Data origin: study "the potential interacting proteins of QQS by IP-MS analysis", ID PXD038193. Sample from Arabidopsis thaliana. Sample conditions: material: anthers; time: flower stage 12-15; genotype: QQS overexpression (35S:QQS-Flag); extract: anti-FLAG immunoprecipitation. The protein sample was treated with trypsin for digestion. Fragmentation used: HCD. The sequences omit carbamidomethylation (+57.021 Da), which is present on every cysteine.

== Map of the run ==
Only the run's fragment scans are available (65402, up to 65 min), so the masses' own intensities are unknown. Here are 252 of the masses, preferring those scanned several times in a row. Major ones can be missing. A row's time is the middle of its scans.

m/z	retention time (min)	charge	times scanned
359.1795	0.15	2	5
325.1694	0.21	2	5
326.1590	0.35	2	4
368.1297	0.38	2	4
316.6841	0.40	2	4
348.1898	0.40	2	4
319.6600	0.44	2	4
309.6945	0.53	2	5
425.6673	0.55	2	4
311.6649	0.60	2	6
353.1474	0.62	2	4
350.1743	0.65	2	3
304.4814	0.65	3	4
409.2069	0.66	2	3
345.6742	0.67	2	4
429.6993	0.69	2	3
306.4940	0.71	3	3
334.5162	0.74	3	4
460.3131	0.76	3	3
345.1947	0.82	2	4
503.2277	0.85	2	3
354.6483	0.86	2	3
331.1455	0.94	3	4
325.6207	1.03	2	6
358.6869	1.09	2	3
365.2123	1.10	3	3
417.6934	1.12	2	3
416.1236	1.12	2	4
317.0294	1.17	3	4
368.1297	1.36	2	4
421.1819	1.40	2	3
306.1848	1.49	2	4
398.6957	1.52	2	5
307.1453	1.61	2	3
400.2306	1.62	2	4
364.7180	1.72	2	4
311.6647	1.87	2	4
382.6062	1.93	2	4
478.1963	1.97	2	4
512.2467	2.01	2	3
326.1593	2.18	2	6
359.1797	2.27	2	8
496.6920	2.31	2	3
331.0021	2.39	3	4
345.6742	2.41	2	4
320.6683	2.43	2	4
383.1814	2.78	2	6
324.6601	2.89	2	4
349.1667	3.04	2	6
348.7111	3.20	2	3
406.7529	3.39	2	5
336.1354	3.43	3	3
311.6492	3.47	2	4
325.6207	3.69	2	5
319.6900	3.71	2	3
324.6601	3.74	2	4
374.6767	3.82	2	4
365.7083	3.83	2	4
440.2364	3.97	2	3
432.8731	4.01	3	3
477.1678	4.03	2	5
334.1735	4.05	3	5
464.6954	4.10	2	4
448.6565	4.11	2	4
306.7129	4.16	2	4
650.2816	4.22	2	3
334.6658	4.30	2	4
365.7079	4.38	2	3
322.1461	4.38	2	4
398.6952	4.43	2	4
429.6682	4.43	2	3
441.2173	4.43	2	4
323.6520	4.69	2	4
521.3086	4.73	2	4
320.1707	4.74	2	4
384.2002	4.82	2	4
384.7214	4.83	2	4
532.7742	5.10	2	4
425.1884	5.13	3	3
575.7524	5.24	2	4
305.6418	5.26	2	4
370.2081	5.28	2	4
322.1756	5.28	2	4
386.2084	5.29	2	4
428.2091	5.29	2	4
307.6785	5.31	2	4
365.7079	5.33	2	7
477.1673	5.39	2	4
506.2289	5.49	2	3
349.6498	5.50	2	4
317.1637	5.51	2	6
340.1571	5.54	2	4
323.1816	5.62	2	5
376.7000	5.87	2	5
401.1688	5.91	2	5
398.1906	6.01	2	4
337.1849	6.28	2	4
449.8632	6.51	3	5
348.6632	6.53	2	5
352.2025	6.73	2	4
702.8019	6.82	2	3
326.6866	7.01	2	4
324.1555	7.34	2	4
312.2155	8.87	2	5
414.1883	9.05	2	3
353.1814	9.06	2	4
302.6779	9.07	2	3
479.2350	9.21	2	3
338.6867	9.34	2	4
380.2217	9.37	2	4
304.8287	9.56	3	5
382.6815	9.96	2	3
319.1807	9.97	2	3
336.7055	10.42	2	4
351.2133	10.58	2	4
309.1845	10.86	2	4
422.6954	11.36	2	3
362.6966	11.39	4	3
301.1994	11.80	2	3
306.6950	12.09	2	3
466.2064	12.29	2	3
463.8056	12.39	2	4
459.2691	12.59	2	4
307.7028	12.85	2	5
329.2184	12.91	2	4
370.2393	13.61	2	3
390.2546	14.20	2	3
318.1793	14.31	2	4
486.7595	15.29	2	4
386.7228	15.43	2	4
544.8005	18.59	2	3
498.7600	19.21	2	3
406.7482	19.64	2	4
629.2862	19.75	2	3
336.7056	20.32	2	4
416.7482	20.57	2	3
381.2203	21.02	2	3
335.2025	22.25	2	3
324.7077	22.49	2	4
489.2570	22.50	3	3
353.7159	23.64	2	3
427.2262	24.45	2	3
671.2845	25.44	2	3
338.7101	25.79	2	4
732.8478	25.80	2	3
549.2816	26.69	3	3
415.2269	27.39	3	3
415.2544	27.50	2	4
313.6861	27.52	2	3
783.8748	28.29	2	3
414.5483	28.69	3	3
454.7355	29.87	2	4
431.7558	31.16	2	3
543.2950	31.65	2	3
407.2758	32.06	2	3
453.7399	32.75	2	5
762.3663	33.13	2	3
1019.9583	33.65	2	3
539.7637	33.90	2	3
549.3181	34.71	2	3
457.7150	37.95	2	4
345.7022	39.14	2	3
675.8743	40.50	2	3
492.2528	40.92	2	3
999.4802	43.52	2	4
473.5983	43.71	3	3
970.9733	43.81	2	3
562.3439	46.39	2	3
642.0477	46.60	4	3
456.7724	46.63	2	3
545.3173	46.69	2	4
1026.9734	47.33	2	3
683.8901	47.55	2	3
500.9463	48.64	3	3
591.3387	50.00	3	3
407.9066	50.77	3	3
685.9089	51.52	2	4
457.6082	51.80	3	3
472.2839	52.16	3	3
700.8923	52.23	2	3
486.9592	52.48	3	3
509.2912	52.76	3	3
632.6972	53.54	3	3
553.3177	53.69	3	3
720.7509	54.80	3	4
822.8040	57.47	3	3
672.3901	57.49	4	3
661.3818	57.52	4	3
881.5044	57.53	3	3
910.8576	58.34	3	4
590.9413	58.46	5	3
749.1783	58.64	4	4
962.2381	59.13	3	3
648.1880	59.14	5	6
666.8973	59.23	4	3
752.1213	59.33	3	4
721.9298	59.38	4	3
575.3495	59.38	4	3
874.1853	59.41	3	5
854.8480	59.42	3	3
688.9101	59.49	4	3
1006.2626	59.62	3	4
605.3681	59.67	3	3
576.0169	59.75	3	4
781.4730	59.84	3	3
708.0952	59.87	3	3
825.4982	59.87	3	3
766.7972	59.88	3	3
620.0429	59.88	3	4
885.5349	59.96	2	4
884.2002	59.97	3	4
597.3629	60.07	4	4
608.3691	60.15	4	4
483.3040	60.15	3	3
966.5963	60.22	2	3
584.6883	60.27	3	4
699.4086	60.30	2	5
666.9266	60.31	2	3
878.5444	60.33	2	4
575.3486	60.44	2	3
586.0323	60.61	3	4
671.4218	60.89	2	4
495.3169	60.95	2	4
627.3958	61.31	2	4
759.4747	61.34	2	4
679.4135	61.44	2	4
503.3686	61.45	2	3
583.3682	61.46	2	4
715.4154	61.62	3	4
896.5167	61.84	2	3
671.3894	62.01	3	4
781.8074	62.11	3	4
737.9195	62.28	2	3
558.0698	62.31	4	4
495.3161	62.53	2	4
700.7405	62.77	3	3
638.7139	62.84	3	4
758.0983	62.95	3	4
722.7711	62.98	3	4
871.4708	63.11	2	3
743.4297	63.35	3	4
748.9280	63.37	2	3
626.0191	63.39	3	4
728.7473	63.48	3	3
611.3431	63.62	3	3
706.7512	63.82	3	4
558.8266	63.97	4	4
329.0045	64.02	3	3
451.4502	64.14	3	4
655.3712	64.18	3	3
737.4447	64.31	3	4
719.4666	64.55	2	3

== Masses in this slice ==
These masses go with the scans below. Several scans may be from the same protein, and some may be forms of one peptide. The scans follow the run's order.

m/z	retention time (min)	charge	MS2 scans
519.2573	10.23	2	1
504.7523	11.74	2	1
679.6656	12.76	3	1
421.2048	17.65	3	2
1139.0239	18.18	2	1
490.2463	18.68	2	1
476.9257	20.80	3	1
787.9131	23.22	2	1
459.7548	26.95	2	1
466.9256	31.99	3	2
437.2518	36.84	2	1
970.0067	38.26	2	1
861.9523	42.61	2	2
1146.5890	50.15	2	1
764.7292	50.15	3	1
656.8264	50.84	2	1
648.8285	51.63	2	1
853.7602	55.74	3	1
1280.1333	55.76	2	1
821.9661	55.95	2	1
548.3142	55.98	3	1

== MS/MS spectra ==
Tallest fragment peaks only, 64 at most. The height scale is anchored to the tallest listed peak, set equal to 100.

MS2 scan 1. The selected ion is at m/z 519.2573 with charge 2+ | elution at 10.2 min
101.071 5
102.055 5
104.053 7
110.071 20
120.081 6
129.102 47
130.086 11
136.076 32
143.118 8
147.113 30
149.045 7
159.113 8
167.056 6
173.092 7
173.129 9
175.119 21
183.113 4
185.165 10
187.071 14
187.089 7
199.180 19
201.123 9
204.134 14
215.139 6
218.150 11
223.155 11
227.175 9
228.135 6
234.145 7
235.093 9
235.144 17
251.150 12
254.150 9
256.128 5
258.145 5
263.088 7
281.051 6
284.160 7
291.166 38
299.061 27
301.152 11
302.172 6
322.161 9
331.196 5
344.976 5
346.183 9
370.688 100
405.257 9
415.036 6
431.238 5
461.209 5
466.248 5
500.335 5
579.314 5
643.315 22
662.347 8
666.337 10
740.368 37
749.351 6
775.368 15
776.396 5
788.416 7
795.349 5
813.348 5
Sequences that fit:
#1 VYSNLDGNR, probability 90%
Assignments:
* 136.076 = immonium Y
* 175.119 = y1
* 235.144 = a2
* 346.183 = y3
* 461.209 = y4
* 749.351 = b7
* 775.368 = y7

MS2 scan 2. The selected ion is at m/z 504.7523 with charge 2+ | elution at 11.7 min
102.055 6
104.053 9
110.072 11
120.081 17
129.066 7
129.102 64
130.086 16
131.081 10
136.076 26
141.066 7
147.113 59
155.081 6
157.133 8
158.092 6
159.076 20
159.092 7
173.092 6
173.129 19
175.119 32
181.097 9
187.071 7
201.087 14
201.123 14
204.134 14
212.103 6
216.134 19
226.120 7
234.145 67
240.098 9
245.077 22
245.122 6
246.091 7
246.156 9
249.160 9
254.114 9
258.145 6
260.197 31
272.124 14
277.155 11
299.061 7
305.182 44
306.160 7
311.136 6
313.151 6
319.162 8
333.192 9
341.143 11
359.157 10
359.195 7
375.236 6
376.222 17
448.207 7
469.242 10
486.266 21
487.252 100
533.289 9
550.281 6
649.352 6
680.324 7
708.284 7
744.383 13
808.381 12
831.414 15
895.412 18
Sequences that fit:
#1 ISGAM(ox)QVMR, probability 90%
Assignments:
* 104.053 = immonium M
* 158.092 = y1-NH3
* 173.129 = a2
* 175.119 = y1
* 201.123 = b2
* 258.145 = b3
* 306.160 = y2
* 448.207 = y8^2
* 533.289 = y4
* 680.324 = y5
* 744.383 = y7-CH4SO
* 808.381 = y7
* 831.414 = y8-CH4SO
* 895.412 = y8

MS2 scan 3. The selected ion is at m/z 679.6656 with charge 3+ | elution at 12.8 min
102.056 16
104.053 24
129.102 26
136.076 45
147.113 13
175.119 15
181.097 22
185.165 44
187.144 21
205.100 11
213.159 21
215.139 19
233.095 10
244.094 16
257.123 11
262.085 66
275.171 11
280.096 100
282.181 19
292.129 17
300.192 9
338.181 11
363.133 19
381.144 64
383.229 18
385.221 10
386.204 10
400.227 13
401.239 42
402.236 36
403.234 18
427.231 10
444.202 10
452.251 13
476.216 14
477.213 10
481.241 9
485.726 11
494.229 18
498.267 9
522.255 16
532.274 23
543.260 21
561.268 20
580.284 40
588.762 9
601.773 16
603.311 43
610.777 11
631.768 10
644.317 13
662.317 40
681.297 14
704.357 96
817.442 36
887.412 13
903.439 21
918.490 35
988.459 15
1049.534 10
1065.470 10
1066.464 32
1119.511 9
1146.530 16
Sequences that fit:
#1 KKEENEETMTLTAEQQK, probability 99%
Assignments:
* 102.056 = immonium E
* 104.053 = immonium M
* 129.102 = b2^2
* 147.113 = y1
* 275.171 = y2
* 385.221 = y3-H2O
* 386.204 = y3-NH3
* 403.234 = y3
* 485.726 = b8-H2O^2
* 532.274 = y4
* 601.773 = b10-H2O^2
* 603.311 = y5
* 610.777 = b10^2
* 704.357 = y6
* 817.442 = y7
* 887.412 = b7
* 918.490 = y8
* 988.459 = b8
* 1049.534 = y9

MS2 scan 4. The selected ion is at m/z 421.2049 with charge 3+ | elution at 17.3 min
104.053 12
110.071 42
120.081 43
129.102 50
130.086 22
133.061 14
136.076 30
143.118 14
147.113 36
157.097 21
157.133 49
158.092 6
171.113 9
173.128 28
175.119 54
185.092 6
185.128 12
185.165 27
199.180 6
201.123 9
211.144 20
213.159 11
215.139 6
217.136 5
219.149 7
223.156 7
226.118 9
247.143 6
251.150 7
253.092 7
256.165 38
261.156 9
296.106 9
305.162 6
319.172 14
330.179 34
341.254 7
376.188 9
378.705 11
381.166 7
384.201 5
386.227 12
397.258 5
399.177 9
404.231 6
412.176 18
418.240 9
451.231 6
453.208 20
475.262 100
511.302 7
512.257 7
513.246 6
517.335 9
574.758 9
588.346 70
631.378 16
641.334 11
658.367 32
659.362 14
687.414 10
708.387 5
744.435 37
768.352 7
Sequences that fit:
#1 LGWHDAGTYNK, probability 99%
Assignments:
* 110.071 = immonium H
* 129.102 = y1-H2O
* 130.086 = y1-NH3
* 136.076 = immonium Y
* 143.118 = a2
* 147.113 = y1
* 171.113 = b2
* 261.156 = y2
* 453.208 = y8^2
* 574.758 = y10^2
* 768.352 = y7

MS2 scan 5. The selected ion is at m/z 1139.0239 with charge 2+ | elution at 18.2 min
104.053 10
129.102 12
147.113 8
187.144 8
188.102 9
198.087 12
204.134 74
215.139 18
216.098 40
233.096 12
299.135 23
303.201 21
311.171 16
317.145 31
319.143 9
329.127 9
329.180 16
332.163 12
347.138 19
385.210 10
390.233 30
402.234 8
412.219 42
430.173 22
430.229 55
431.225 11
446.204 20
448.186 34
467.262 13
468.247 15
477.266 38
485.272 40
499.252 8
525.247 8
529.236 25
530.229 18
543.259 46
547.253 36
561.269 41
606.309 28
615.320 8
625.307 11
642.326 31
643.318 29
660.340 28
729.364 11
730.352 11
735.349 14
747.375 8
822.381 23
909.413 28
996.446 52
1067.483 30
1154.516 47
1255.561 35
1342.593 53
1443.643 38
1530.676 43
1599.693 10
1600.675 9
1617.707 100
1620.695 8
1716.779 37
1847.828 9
Sequences that fit:
#1 ITNTMVSSTSTSASSSEESSVGK, probability 99%
Assignments:
* 104.053 = immonium M
* 129.102 = y1-H2O
* 147.113 = y1
* 187.144 = a2
* 188.102 = internal-TN-CO
* 198.087 = internal-TN-H2O
* 204.134 = y2
* 215.139 = b2
* 216.098 = internal-TN
* 233.096 = internal-TM
* 299.135 = internal-TNT-H2O
* 303.201 = y3
* 311.171 = b3-H2O
* 317.145 = internal-TNT
* 329.127 = internal-NTM-H2O
* 329.180 = b3
* 332.163 = internal-TMV
* 347.138 = internal-NTM
* 390.233 = y4
* 402.234 = a4
* 412.219 = b4-H2O
* 430.229 = b4
* 446.204 = internal-NTMV
* 448.186 = internal-TNTM
* 477.266 = y5
* 543.259 = b5-H2O
* 561.269 = b5
* 606.309 = y6
* 642.326 = b6-H2O
* 660.340 = b6
* 729.364 = b7-H2O
* 735.349 = y7
* 747.375 = b7
* 822.381 = y8
* 909.413 = y9
* 996.446 = y10
* 1067.483 = y11
* 1154.516 = y12
* 1255.561 = y13
* 1342.593 = y14
* 1443.643 = y15
* 1530.676 = y16
* 1599.693 = y17-H2O
* 1600.675 = y17-NH3
* 1617.707 = y17
* 1716.779 = y18
* 1847.828 = y19

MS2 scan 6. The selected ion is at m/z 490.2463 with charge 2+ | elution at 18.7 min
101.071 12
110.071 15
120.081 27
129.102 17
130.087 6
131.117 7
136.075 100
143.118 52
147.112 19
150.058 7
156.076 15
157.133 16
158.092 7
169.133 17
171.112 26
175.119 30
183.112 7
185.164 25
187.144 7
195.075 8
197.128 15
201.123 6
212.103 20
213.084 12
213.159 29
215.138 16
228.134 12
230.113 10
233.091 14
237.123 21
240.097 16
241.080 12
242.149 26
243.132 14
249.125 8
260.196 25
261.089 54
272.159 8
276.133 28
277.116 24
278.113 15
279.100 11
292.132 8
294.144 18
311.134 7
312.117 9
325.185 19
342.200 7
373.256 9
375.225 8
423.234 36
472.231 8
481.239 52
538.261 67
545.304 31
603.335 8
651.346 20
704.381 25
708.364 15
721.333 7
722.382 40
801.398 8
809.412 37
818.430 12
Sequences that fit:
#1 QEAIDTFR, probability 99%
Assignments:
* 101.071 = a1
* 120.081 = immonium F
* 158.092 = y1-NH3
* 175.119 = y1
* 230.113 = a2
* 240.097 = b2-H2O
* 241.080 = b2-NH3
* 311.134 = b3-H2O
* 312.117 = b3-NH3
* 423.234 = y3
* 481.239 = p-H2O^2
* 538.261 = y4
* 651.346 = y5
* 722.382 = y6

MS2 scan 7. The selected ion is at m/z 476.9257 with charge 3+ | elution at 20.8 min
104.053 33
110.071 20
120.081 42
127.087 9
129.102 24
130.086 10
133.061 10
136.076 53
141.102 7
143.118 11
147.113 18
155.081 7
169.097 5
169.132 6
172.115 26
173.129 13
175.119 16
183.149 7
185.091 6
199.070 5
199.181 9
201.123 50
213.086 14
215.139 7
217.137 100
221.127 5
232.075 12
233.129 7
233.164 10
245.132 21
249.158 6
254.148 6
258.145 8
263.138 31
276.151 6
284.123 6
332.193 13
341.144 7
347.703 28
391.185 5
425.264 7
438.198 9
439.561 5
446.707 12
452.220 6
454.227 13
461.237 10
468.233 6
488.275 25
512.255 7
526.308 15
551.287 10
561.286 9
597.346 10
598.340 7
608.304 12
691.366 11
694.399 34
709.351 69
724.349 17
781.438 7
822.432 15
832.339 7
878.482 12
Sequences that fit:
#1 LPDAGPPSPATHLR, probability 99%
Assignments:
* 110.071 = immonium H
* 175.119 = y1
* 183.149 = a2
* 284.123 = internal-PDA
* 341.144 = internal-PDAG
* 347.703 = y6^2
* 425.264 = y3
* 438.198 = internal-PDAGP
* 454.227 = b5
* 488.275 = y9^2
* 526.308 = y4
* 551.287 = b6
* 597.346 = y5
* 694.399 = y6
* 781.438 = y7
* 878.482 = y8

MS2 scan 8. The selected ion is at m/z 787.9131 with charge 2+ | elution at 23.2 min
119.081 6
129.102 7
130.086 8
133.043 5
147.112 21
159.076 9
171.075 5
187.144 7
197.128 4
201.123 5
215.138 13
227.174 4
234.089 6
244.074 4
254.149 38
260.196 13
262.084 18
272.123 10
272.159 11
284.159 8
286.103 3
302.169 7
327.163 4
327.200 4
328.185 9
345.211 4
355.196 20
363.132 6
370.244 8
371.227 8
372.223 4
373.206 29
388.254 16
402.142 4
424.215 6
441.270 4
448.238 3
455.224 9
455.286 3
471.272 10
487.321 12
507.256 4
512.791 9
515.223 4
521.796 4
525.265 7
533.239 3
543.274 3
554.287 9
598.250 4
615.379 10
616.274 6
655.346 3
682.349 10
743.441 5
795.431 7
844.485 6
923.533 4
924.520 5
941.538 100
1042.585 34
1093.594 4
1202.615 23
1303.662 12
Sequences that fit:
#1 ASLTCTPTQQVQIK, probability 99%
Assignments:
* 129.102 = y1-H2O
* 130.086 = y1-NH3
* 133.043 = immonium C(cam)
* 147.112 = y1
* 159.076 = b2
* 187.144 = internal-LT-CO
* 197.128 = internal-LT-H2O
* 201.123 = internal-SL
* 215.138 = internal-LT
* 234.089 = internal-TC-CO
* 244.074 = internal-TC-H2O
* 254.149 = b3-H2O
* 260.196 = y2
* 262.084 = internal-TC
* 272.159 = b3
* 284.159 = internal-SLT-H2O
* 302.169 = internal-SLT
* 327.163 = internal-PTQ
* 345.211 = a4
* 355.196 = b4-H2O
* 363.132 = internal-TCT
* 370.244 = y3-H2O
* 371.227 = y3-NH3
* 373.206 = b4
* 388.254 = y3
* 455.224 = internal-PTQQ
* 471.272 = y8^2
* 487.321 = y4
* 512.791 = y9-H2O^2
* 515.223 = b5-H2O
* 521.796 = y9^2
* 533.239 = b5
* 554.287 = internal-PTQQV
* 615.379 = y5
* 616.274 = b6-H2O
* 682.349 = internal-PTQQVQ
* 743.441 = y6
* 844.485 = y7
* 923.533 = y8-H2O
* 941.538 = y8
* 1042.585 = y9
* 1202.615 = y10
* 1303.662 = y11

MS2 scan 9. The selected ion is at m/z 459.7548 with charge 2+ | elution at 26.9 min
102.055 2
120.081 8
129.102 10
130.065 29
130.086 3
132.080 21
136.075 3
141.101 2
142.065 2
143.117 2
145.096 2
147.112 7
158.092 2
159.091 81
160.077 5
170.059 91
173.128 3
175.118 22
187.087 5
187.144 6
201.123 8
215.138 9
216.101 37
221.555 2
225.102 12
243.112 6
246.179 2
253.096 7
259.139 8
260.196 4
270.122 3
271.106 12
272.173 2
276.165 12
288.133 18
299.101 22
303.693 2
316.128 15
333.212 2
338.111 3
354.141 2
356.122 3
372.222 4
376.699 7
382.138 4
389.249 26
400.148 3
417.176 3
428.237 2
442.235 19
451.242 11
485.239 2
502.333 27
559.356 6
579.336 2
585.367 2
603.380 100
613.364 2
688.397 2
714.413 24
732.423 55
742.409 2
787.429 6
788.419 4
Sequences that fit:
#1 WETIITR, probability 99%
Assignments:
* 102.055 = immonium E
* 158.092 = y1-NH3
* 159.091 = immonium W
* 175.118 = y1
* 187.144 = internal-TI-CO
* 215.138 = internal-TI
* 259.139 = y2-NH3
* 276.165 = y2
* 288.133 = a2
* 316.128 = b2
* 372.222 = y3-NH3
* 389.249 = y3
* 417.176 = b3
* 451.242 = p-NH3^2
* 502.333 = y4
* 585.367 = y5-H2O
* 603.380 = y5
* 714.413 = y6-H2O
* 732.423 = y6

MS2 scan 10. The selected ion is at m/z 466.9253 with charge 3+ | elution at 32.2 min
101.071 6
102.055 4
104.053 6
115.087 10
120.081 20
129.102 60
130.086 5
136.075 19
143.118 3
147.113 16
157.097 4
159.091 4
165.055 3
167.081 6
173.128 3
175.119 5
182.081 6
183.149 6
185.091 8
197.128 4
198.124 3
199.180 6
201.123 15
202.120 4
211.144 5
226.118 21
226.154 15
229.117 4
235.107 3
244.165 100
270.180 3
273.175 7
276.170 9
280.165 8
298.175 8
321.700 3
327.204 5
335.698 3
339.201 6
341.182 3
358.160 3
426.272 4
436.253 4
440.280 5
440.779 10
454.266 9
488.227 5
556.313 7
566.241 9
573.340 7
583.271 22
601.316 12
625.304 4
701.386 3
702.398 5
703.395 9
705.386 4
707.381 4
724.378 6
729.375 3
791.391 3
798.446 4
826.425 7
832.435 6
Sequences that fit:
#1 FKPSLPQIEDPK, probability 99%
Assignments:
* 101.071 = immonium Q
* 102.055 = immonium E
* 120.081 = immonium F
* 129.102 = y1-H2O
* 130.086 = y1-NH3
* 147.113 = y1
* 226.154 = y2-H2O
* 244.165 = y2
* 276.170 = b2
* 280.165 = internal-PSL-H2O
* 298.175 = internal-PSL
* 335.698 = b6^2
* 339.201 = internal-LPQ
* 341.182 = y3-H2O
* 358.160 = internal-IED
* 426.272 = internal-KPSL
* 488.227 = y4
* 556.313 = b5-NH3
* 573.340 = b5
* 583.271 = internal-PQIED
* 601.316 = y5
* 729.375 = y6
* 798.446 = b7
* 826.425 = y7

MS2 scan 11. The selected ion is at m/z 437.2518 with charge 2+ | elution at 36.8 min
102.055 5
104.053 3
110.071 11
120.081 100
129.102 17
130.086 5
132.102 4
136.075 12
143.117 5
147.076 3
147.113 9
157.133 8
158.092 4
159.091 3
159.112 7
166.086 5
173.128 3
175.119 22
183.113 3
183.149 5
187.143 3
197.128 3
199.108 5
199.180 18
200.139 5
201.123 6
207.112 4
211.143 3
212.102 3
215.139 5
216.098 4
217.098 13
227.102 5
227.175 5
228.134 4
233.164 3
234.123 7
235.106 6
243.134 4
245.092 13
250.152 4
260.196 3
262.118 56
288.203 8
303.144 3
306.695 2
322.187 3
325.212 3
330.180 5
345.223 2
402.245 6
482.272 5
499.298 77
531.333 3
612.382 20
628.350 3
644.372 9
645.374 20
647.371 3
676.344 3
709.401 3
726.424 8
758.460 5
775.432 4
Sequences that fit:
#1 FNIPNLR, probability 99%
Assignments:
* 120.081 = immonium F
* 158.092 = y1-NH3
* 175.119 = y1
* 183.149 = internal-IP-CO
* 200.139 = internal-NI-CO
* 211.143 = internal-IP
* 212.102 = internal-PN
* 228.134 = internal-NI
* 234.123 = a2
* 245.092 = b2-NH3
* 250.152 = y4^2
* 262.118 = b2
* 288.203 = y2
* 306.695 = y5^2
* 402.245 = y3
* 482.272 = y4-NH3
* 499.298 = y4
* 612.382 = y5
* 709.401 = y6-NH3
* 726.424 = y6

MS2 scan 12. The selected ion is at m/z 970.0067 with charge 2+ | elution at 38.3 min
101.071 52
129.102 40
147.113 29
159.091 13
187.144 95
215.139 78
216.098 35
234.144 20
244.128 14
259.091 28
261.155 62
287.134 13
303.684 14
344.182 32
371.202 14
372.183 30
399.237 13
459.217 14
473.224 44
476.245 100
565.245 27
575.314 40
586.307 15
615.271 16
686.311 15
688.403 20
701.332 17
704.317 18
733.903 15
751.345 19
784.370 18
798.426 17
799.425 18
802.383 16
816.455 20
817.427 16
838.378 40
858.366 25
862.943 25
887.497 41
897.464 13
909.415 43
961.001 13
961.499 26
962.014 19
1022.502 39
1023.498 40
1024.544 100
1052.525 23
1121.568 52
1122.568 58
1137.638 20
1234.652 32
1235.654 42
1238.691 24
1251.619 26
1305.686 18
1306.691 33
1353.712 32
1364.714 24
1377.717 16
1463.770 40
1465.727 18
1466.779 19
Sequences that fit:
#1 TLEELDTIHAQIVSQNK, probability 99%
Assignments:
* 101.071 = immonium Q
* 129.102 = y1-H2O
* 147.113 = y1
* 187.144 = a2
* 215.139 = b2
* 216.098 = internal-SQ
* 244.128 = y2-NH3
* 259.091 = internal-EE
* 261.155 = y2
* 344.182 = b3
* 371.202 = y3-H2O
* 372.183 = y3-NH3
* 459.217 = y4-NH3
* 473.224 = b4
* 476.245 = y4
* 575.314 = y5
* 586.307 = b5
* 688.403 = y6
* 701.332 = b6
* 733.903 = y13^2
* 784.370 = b7-H2O
* 798.426 = y14^2
* 799.425 = y7-NH3
* 802.383 = b7
* 816.455 = y7
* 862.943 = y15^2
* 887.497 = y8
* 897.464 = b8-H2O
* 961.001 = p-H2O^2
* 961.499 = p-NH3^2
* 1024.544 = y9
* 1052.525 = b9
* 1137.638 = y10
* 1238.691 = y11
* 1251.619 = b11
* 1353.712 = y12
* 1364.714 = b12
* 1463.770 = b13

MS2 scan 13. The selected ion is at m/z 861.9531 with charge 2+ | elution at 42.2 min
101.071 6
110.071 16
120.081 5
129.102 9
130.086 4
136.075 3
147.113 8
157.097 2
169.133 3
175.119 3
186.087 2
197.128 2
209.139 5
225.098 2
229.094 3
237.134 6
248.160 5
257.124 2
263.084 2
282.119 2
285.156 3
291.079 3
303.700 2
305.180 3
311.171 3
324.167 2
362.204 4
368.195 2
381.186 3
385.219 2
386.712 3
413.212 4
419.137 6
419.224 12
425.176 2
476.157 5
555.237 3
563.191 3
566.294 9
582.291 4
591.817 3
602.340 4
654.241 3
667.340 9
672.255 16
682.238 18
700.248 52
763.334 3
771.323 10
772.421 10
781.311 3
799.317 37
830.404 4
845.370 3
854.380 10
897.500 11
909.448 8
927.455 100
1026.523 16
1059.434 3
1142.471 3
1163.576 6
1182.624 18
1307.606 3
Sequences that fit:
#1 GVQGAQPGPTLDWIQR, probability 90%
Assignments:
* 101.071 = immonium Q
* 129.102 = a2
* 157.097 = b2
* 175.119 = y1
* 285.156 = b3
* 324.167 = b4-H2O
* 385.219 = a5
* 413.212 = b5
* 591.817 = y10^2
* 602.340 = y4
* 1182.624 = y10

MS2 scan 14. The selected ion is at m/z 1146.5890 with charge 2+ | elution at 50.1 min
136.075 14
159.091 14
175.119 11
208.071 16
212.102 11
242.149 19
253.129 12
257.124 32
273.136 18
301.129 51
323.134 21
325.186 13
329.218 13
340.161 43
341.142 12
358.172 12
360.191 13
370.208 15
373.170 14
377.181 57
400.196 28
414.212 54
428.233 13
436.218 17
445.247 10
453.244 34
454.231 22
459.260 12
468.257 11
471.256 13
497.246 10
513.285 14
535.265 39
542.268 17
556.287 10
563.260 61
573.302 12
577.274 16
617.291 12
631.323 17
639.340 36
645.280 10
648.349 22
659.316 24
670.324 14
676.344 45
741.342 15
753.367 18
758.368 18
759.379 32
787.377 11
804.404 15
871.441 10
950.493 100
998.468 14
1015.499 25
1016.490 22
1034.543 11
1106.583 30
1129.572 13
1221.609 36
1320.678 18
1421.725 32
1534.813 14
Sequences that fit:
#1 ISGVESNALTVDGVPVDSYLTR, probability 90%
Assignments:
* 136.075 = immonium Y
* 175.119 = y1
* 373.170 = internal-SGVE
* 639.340 = y5
* 741.342 = b8-NH3
* 758.368 = b8
* 950.493 = y8
* 1106.583 = y10
* 1221.609 = y11
* 1320.678 = y12
* 1421.725 = y13
* 1534.813 = y14

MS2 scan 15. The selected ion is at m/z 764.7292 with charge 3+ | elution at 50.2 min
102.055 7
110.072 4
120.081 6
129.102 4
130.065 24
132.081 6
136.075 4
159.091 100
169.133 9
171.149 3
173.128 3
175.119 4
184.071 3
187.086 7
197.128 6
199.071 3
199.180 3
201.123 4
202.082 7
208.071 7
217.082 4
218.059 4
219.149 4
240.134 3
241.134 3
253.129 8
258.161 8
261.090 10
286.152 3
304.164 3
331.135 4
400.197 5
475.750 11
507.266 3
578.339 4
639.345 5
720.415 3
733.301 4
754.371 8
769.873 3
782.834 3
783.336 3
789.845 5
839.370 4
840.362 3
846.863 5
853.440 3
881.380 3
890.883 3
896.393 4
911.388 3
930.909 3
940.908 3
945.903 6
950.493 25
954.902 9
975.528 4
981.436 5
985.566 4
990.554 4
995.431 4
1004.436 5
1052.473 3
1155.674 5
Same neutral mass as scan 14, at another charge and at about the same time. The peaks in common include scan 14's y1, y5 and y8.
Sequences that fit:
#1 ISGVESNALTVDGVPVDSYLTR, probability 90%
Assignments:
* 102.055 = immonium E
* 136.075 = immonium Y
* 173.128 = a2
* 175.119 = y1
* 201.123 = b2
* 240.134 = b3-H2O
* 475.750 = y8^2
* 639.345 = y5
* 754.371 = y6
* 853.440 = y7
* 950.493 = y8

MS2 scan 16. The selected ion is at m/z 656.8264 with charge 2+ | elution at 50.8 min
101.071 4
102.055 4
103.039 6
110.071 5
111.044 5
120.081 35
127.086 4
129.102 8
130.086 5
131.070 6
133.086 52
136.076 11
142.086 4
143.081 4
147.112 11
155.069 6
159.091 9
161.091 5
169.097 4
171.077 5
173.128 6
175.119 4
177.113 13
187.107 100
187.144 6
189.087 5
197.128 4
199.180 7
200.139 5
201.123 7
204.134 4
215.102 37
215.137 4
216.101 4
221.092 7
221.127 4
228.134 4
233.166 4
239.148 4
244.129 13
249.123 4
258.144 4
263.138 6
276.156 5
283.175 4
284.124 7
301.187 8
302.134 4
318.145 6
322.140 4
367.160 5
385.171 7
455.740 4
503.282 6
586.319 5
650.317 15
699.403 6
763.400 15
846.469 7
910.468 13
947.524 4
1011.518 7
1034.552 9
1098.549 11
Sequences that fit:
#1 DVSTFIM(ox)NLEK, probability 99%
Assignments:
* 102.055 = immonium E
* 120.081 = immonium F
* 129.102 = y1-H2O
* 130.086 = y1-NH3
* 147.112 = y1
* 161.091 = internal-ST-CO
* 171.077 = internal-ST-H2O
* 187.107 = a2
* 189.087 = internal-ST
* 200.139 = internal-NL-CO
* 215.102 = b2
* 221.127 = internal-TF-CO
* 228.134 = internal-NL
* 249.123 = internal-TF
* 258.144 = y2-H2O
* 276.156 = y2
* 284.124 = b3-H2O
* 302.134 = b3
* 385.171 = b4-H2O
* 455.740 = y7^2
* 503.282 = y4
* 586.319 = y5-CH4SO
* 650.317 = y5
* 699.403 = y6-CH4SO
* 763.400 = y6
* 846.469 = y7-CH4SO
* 910.468 = y7
* 947.524 = y8-CH4SO
* 1011.518 = y8
* 1034.552 = y9-CH4SO
* 1098.549 = y9

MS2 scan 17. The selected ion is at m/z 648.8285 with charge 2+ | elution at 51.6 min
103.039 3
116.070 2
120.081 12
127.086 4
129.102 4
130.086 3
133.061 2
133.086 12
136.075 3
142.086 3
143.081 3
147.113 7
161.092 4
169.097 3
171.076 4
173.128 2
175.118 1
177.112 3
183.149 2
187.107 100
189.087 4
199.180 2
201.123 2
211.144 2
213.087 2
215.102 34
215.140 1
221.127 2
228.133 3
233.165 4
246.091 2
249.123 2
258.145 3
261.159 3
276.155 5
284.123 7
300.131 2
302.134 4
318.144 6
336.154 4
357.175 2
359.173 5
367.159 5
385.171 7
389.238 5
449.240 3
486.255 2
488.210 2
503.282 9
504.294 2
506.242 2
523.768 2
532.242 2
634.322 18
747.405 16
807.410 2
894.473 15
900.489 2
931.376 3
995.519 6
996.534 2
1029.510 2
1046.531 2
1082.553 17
Against scan 16, the neutral mass is about 16.00 Da lighter. Recurring here: scan 16's b2, b3, y1, y2 and y4. Shifted by that mass: that scan's y5 to 634.322, y6 to 747.405, y7 to 894.473, y8 to 995.519, y9 to 1082.553.
Sequences that fit:
#1 DVSTFIMNLEK, probability 99%
Assignments:
* 120.081 = immonium F
* 129.102 = y1-H2O
* 130.086 = y1-NH3
* 147.113 = y1
* 161.092 = internal-ST-CO
* 171.076 = internal-ST-H2O
* 187.107 = a2
* 189.087 = internal-ST
* 215.102 = b2
* 221.127 = internal-TF-CO
* 228.133 = internal-NL
* 233.165 = internal-FI-CO
* 246.091 = internal-MN
* 249.123 = internal-TF
* 258.145 = y2-H2O
* 261.159 = internal-FI
* 276.155 = y2
* 284.123 = b3-H2O
* 302.134 = b3
* 318.144 = internal-STF-H2O
* 336.154 = internal-STF
* 357.175 = internal-NLE
* 359.173 = internal-IMN
* 385.171 = b4-H2O
* 389.238 = y3
* 449.240 = internal-STFI
* 486.255 = y4-NH3
* 503.282 = y4
* 506.242 = internal-FIMN
* 532.242 = b5-H2O
* 634.322 = y5
* 747.405 = y6
* 894.473 = y7
* 995.519 = y8
* 1082.553 = y9

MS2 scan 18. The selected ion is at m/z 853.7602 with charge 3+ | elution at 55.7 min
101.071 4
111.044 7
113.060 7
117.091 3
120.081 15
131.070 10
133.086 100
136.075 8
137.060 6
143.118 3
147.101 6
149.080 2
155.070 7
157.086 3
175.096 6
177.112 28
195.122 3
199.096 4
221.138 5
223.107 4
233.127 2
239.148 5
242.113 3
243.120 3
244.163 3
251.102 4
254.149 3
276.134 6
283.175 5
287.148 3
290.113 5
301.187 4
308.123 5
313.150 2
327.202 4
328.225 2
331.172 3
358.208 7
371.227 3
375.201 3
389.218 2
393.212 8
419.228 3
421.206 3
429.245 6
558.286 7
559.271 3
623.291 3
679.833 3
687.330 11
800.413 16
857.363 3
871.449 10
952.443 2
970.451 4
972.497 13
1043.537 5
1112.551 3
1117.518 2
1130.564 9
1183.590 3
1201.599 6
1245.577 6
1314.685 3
Sequences that fit:
#1 YSGISYADLFQLASATAIEEAGGPK, probability 99%
Assignments:
* 101.071 = immonium Q
* 120.081 = immonium F
* 136.075 = immonium Y
* 223.107 = a2
* 244.163 = y2
* 251.102 = b2
* 283.175 = y3-H2O
* 290.113 = b3-H2O
* 301.187 = y3
* 308.123 = b3
* 358.208 = y4
* 389.218 = internal-LFQ
* 393.212 = a4
* 421.206 = b4
* 429.245 = y5
* 558.286 = y6
* 687.330 = y7
* 800.413 = y8
* 857.363 = b8
* 871.449 = y9
* 952.443 = b9-H2O
* 970.451 = b9
* 972.497 = y10
* 1043.537 = y11
* 1112.551 = y12-H2O
* 1117.518 = b10
* 1130.564 = y12
* 1183.590 = y13-H2O
* 1201.599 = y13
* 1245.577 = b11
* 1314.685 = y14

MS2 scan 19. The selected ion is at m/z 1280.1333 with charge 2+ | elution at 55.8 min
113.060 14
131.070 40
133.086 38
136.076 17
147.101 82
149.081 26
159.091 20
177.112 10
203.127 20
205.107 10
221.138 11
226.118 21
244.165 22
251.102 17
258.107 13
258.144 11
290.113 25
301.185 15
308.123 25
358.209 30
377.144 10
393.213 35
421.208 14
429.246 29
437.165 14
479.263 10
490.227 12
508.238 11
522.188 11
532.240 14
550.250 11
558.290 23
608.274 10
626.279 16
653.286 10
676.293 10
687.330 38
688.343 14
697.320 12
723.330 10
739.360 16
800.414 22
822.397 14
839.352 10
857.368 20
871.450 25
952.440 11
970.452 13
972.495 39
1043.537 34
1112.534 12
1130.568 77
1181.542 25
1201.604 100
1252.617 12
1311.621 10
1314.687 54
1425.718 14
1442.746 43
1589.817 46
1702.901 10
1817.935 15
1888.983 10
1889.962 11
Same neutral mass as scan 18, at another charge and at about the same time. Shared peaks include that scan's y7, y8, y9, y10, y11, y12, y13 and y14.
Sequences that fit:
#1 YSGISYADLFQLASATAIEEAGGPK, probability 99%
Assignments:
* 136.076 = immonium Y
* 244.165 = y2
* 251.102 = b2
* 258.107 = internal-EAG
* 258.144 = internal-SGI
* 290.113 = b3-H2O
* 301.185 = y3
* 308.123 = b3
* 358.209 = y4
* 393.213 = a4
* 421.208 = b4
* 429.246 = y5
* 437.165 = internal-SYAD
* 490.227 = b5-H2O
* 508.238 = b5
* 558.290 = y6
* 653.286 = b6-H2O
* 687.330 = y7
* 800.414 = y8
* 839.352 = b8-H2O
* 857.368 = b8
* 871.450 = y9
* 952.440 = b9-H2O
* 970.452 = b9
* 972.495 = y10
* 1043.537 = y11
* 1130.568 = y12
* 1201.604 = y13
* 1314.687 = y14
* 1425.718 = y15-NH3
* 1442.746 = y15
* 1589.817 = y16
* 1702.901 = y17
* 1817.935 = y18

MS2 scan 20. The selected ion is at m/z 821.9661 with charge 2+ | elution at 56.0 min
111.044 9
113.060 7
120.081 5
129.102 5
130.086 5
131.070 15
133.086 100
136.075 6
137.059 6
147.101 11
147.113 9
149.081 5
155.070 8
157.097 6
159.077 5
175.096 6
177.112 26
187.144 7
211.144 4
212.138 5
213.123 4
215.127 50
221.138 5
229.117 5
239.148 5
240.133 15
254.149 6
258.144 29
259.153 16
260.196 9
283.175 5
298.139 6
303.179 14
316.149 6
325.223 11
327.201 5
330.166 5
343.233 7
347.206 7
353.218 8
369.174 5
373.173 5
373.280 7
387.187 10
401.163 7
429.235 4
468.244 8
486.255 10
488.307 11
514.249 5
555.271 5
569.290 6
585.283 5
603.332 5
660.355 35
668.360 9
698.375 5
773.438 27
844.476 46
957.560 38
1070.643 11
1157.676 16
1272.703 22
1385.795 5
Sequences that fit:
#1 VGTLDSLLALGDDLLK, probability 99%
Assignments:
* 129.102 = a2
* 130.086 = y1-NH3
* 147.113 = y1
* 157.097 = b2
* 159.077 = internal-GT
* 229.117 = internal-LD
* 240.133 = b3-H2O
* 258.144 = b3
* 260.196 = y2
* 298.139 = internal-LDS-H2O
* 316.149 = internal-LDS
* 330.166 = internal-TLD
* 353.218 = b4-H2O
* 373.280 = y3
* 387.187 = internal-GTLD
* 401.163 = internal-LGDD
* 429.235 = internal-LDSL
* 468.244 = b5-H2O
* 486.255 = b5
* 488.307 = y4
* 555.271 = b6-H2O
* 603.332 = y5
* 660.355 = y6
* 668.360 = b7-H2O
* 773.438 = y7
* 844.476 = y8
* 957.560 = y9
* 1070.643 = y10
* 1157.676 = y11
* 1272.703 = y12
* 1385.795 = y13

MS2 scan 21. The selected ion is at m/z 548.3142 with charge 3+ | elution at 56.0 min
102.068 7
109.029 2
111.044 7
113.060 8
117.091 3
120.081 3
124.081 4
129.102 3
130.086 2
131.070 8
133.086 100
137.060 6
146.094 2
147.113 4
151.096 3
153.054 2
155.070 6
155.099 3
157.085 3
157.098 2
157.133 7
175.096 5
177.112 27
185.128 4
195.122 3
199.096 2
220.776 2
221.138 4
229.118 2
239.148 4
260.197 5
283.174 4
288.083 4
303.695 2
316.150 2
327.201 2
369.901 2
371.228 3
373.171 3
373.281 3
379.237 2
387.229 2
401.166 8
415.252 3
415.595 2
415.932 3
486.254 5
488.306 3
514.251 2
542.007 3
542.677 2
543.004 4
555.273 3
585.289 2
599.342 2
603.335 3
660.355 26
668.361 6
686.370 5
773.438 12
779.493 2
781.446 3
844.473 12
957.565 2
The same neutral mass as scan 20, in a different charge state and at about the same time. Recurring here: scan 20's y2, y3, y4, y5, y6, y7, y8 and y9.
Sequences that fit:
#1 VGTLDSLLALGDDLLK, probability 99%
Assignments:
* 129.102 = a2
* 130.086 = y1-NH3
* 147.113 = y1
* 157.098 = b2
* 260.197 = y2
* 288.083 = internal-GDD
* 316.150 = internal-LDS
* 371.228 = b4
* 373.281 = y3
* 387.229 = y7^2
* 401.166 = internal-LGDD
* 486.254 = b5
* 488.306 = y4
* 555.273 = b6-H2O
* 603.335 = y5
* 660.355 = y6
* 668.361 = b7-H2O
* 686.370 = b7
* 773.438 = y7
* 781.446 = b8-H2O
* 844.473 = y8
* 957.565 = y9

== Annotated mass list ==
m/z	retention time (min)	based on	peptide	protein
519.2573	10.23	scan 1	VYSNLDGNR	CAS1
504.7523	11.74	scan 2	ISGAM(ox)QVMR	Mediator of RNA polymerase II transcription subunit-like protein, putative (DUF1216) (Q9MBG7)
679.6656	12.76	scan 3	KKEENEETMTLTAEQQK	Mediator of RNA polymerase II transcription subunit-like protein, putative (DUF1216) (Q9MBG7)
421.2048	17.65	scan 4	LGWHDAGTYNK	APXS (or a close relative)
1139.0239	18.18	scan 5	ITNTMVSSTSTSASSSEESSVGK	Mediator of RNA polymerase II transcription subunit-like protein, putative (DUF1216) (Q9MBG7)
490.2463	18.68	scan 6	QEAIDTFR	Mediator of RNA polymerase II transcription subunit-like protein, putative (DUF1216) (Q9MBG7)
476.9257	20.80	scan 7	LPDAGPPSPATHLR	APXS
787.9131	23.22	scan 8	ASLTCTPTQQVQIK	Mediator of RNA polymerase II transcription subunit-like protein, putative (DUF1216) (Q9MBG7)
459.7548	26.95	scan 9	WETIITR	Mediator of RNA polymerase II transcription subunit-like protein, putative (DUF1216) (Q9MBG7)
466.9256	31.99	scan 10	FKPSLPQIEDPK	Mediator of RNA polymerase II transcription subunit-like protein, putative (DUF1216) (Q9MBG7)
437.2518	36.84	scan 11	FNIPNLR	VHA-C
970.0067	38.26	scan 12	TLEELDTIHAQIVSQNK	Mediator of RNA polymerase II transcription subunit-like protein, putative (DUF1216) (Q9MBG7)
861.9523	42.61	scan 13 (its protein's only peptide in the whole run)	GVQGAQPGPTLDWIQR	PTI13 (rests on one peptide)
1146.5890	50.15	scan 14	ISGVESNALTVDGVPVDSYLTR	VHA-C
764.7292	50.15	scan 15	ISGVESNALTVDGVPVDSYLTR	VHA-C
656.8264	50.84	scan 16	DVSTFIM(ox)NLEK	Mediator of RNA polymerase II transcription subunit-like protein, putative (DUF1216) (Q9MBG7)
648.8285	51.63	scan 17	DVSTFIMNLEK	Mediator of RNA polymerase II transcription subunit-like protein, putative (DUF1216) (Q9MBG7)
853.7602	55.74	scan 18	YSGISYADLFQLASATAIEEAGGPK	APXS
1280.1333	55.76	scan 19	YSGISYADLFQLASATAIEEAGGPK	APXS
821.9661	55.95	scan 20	VGTLDSLLALGDDLLK	VHA-C
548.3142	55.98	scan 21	VGTLDSLLALGDDLLK	VHA-C

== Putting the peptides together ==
- Scans 2, 3, 5, 6, 8, 9, 10, 12, 16 and 17: 9 peptides of Mediator of RNA polymerase II transcription subunit-like protein, putative (DUF1216) (At3g28980, Q9MBG7). These scans cover residues 29-40, 127-134, 148-164, 173-202, 288-298, 338-346, 370-386 and 389-402 of its 445 residues.
- Scans 4, 7, 18 and 19: 3 peptides of L-ascorbate peroxidase S, chloroplastic/mitochondrial (APXS, Q42592). These scans cover residues 130-140, 183-207 and 229-242 of its 372 residues. 1 of the peptides could also come from a close relative.
- Scans 11, 14, 15, 20 and 21: 3 peptides of V-type proton ATPase subunit C (VHA-C, Q9SDS7). These scans cover residues 39-61 and 83-104 of its 375 residues.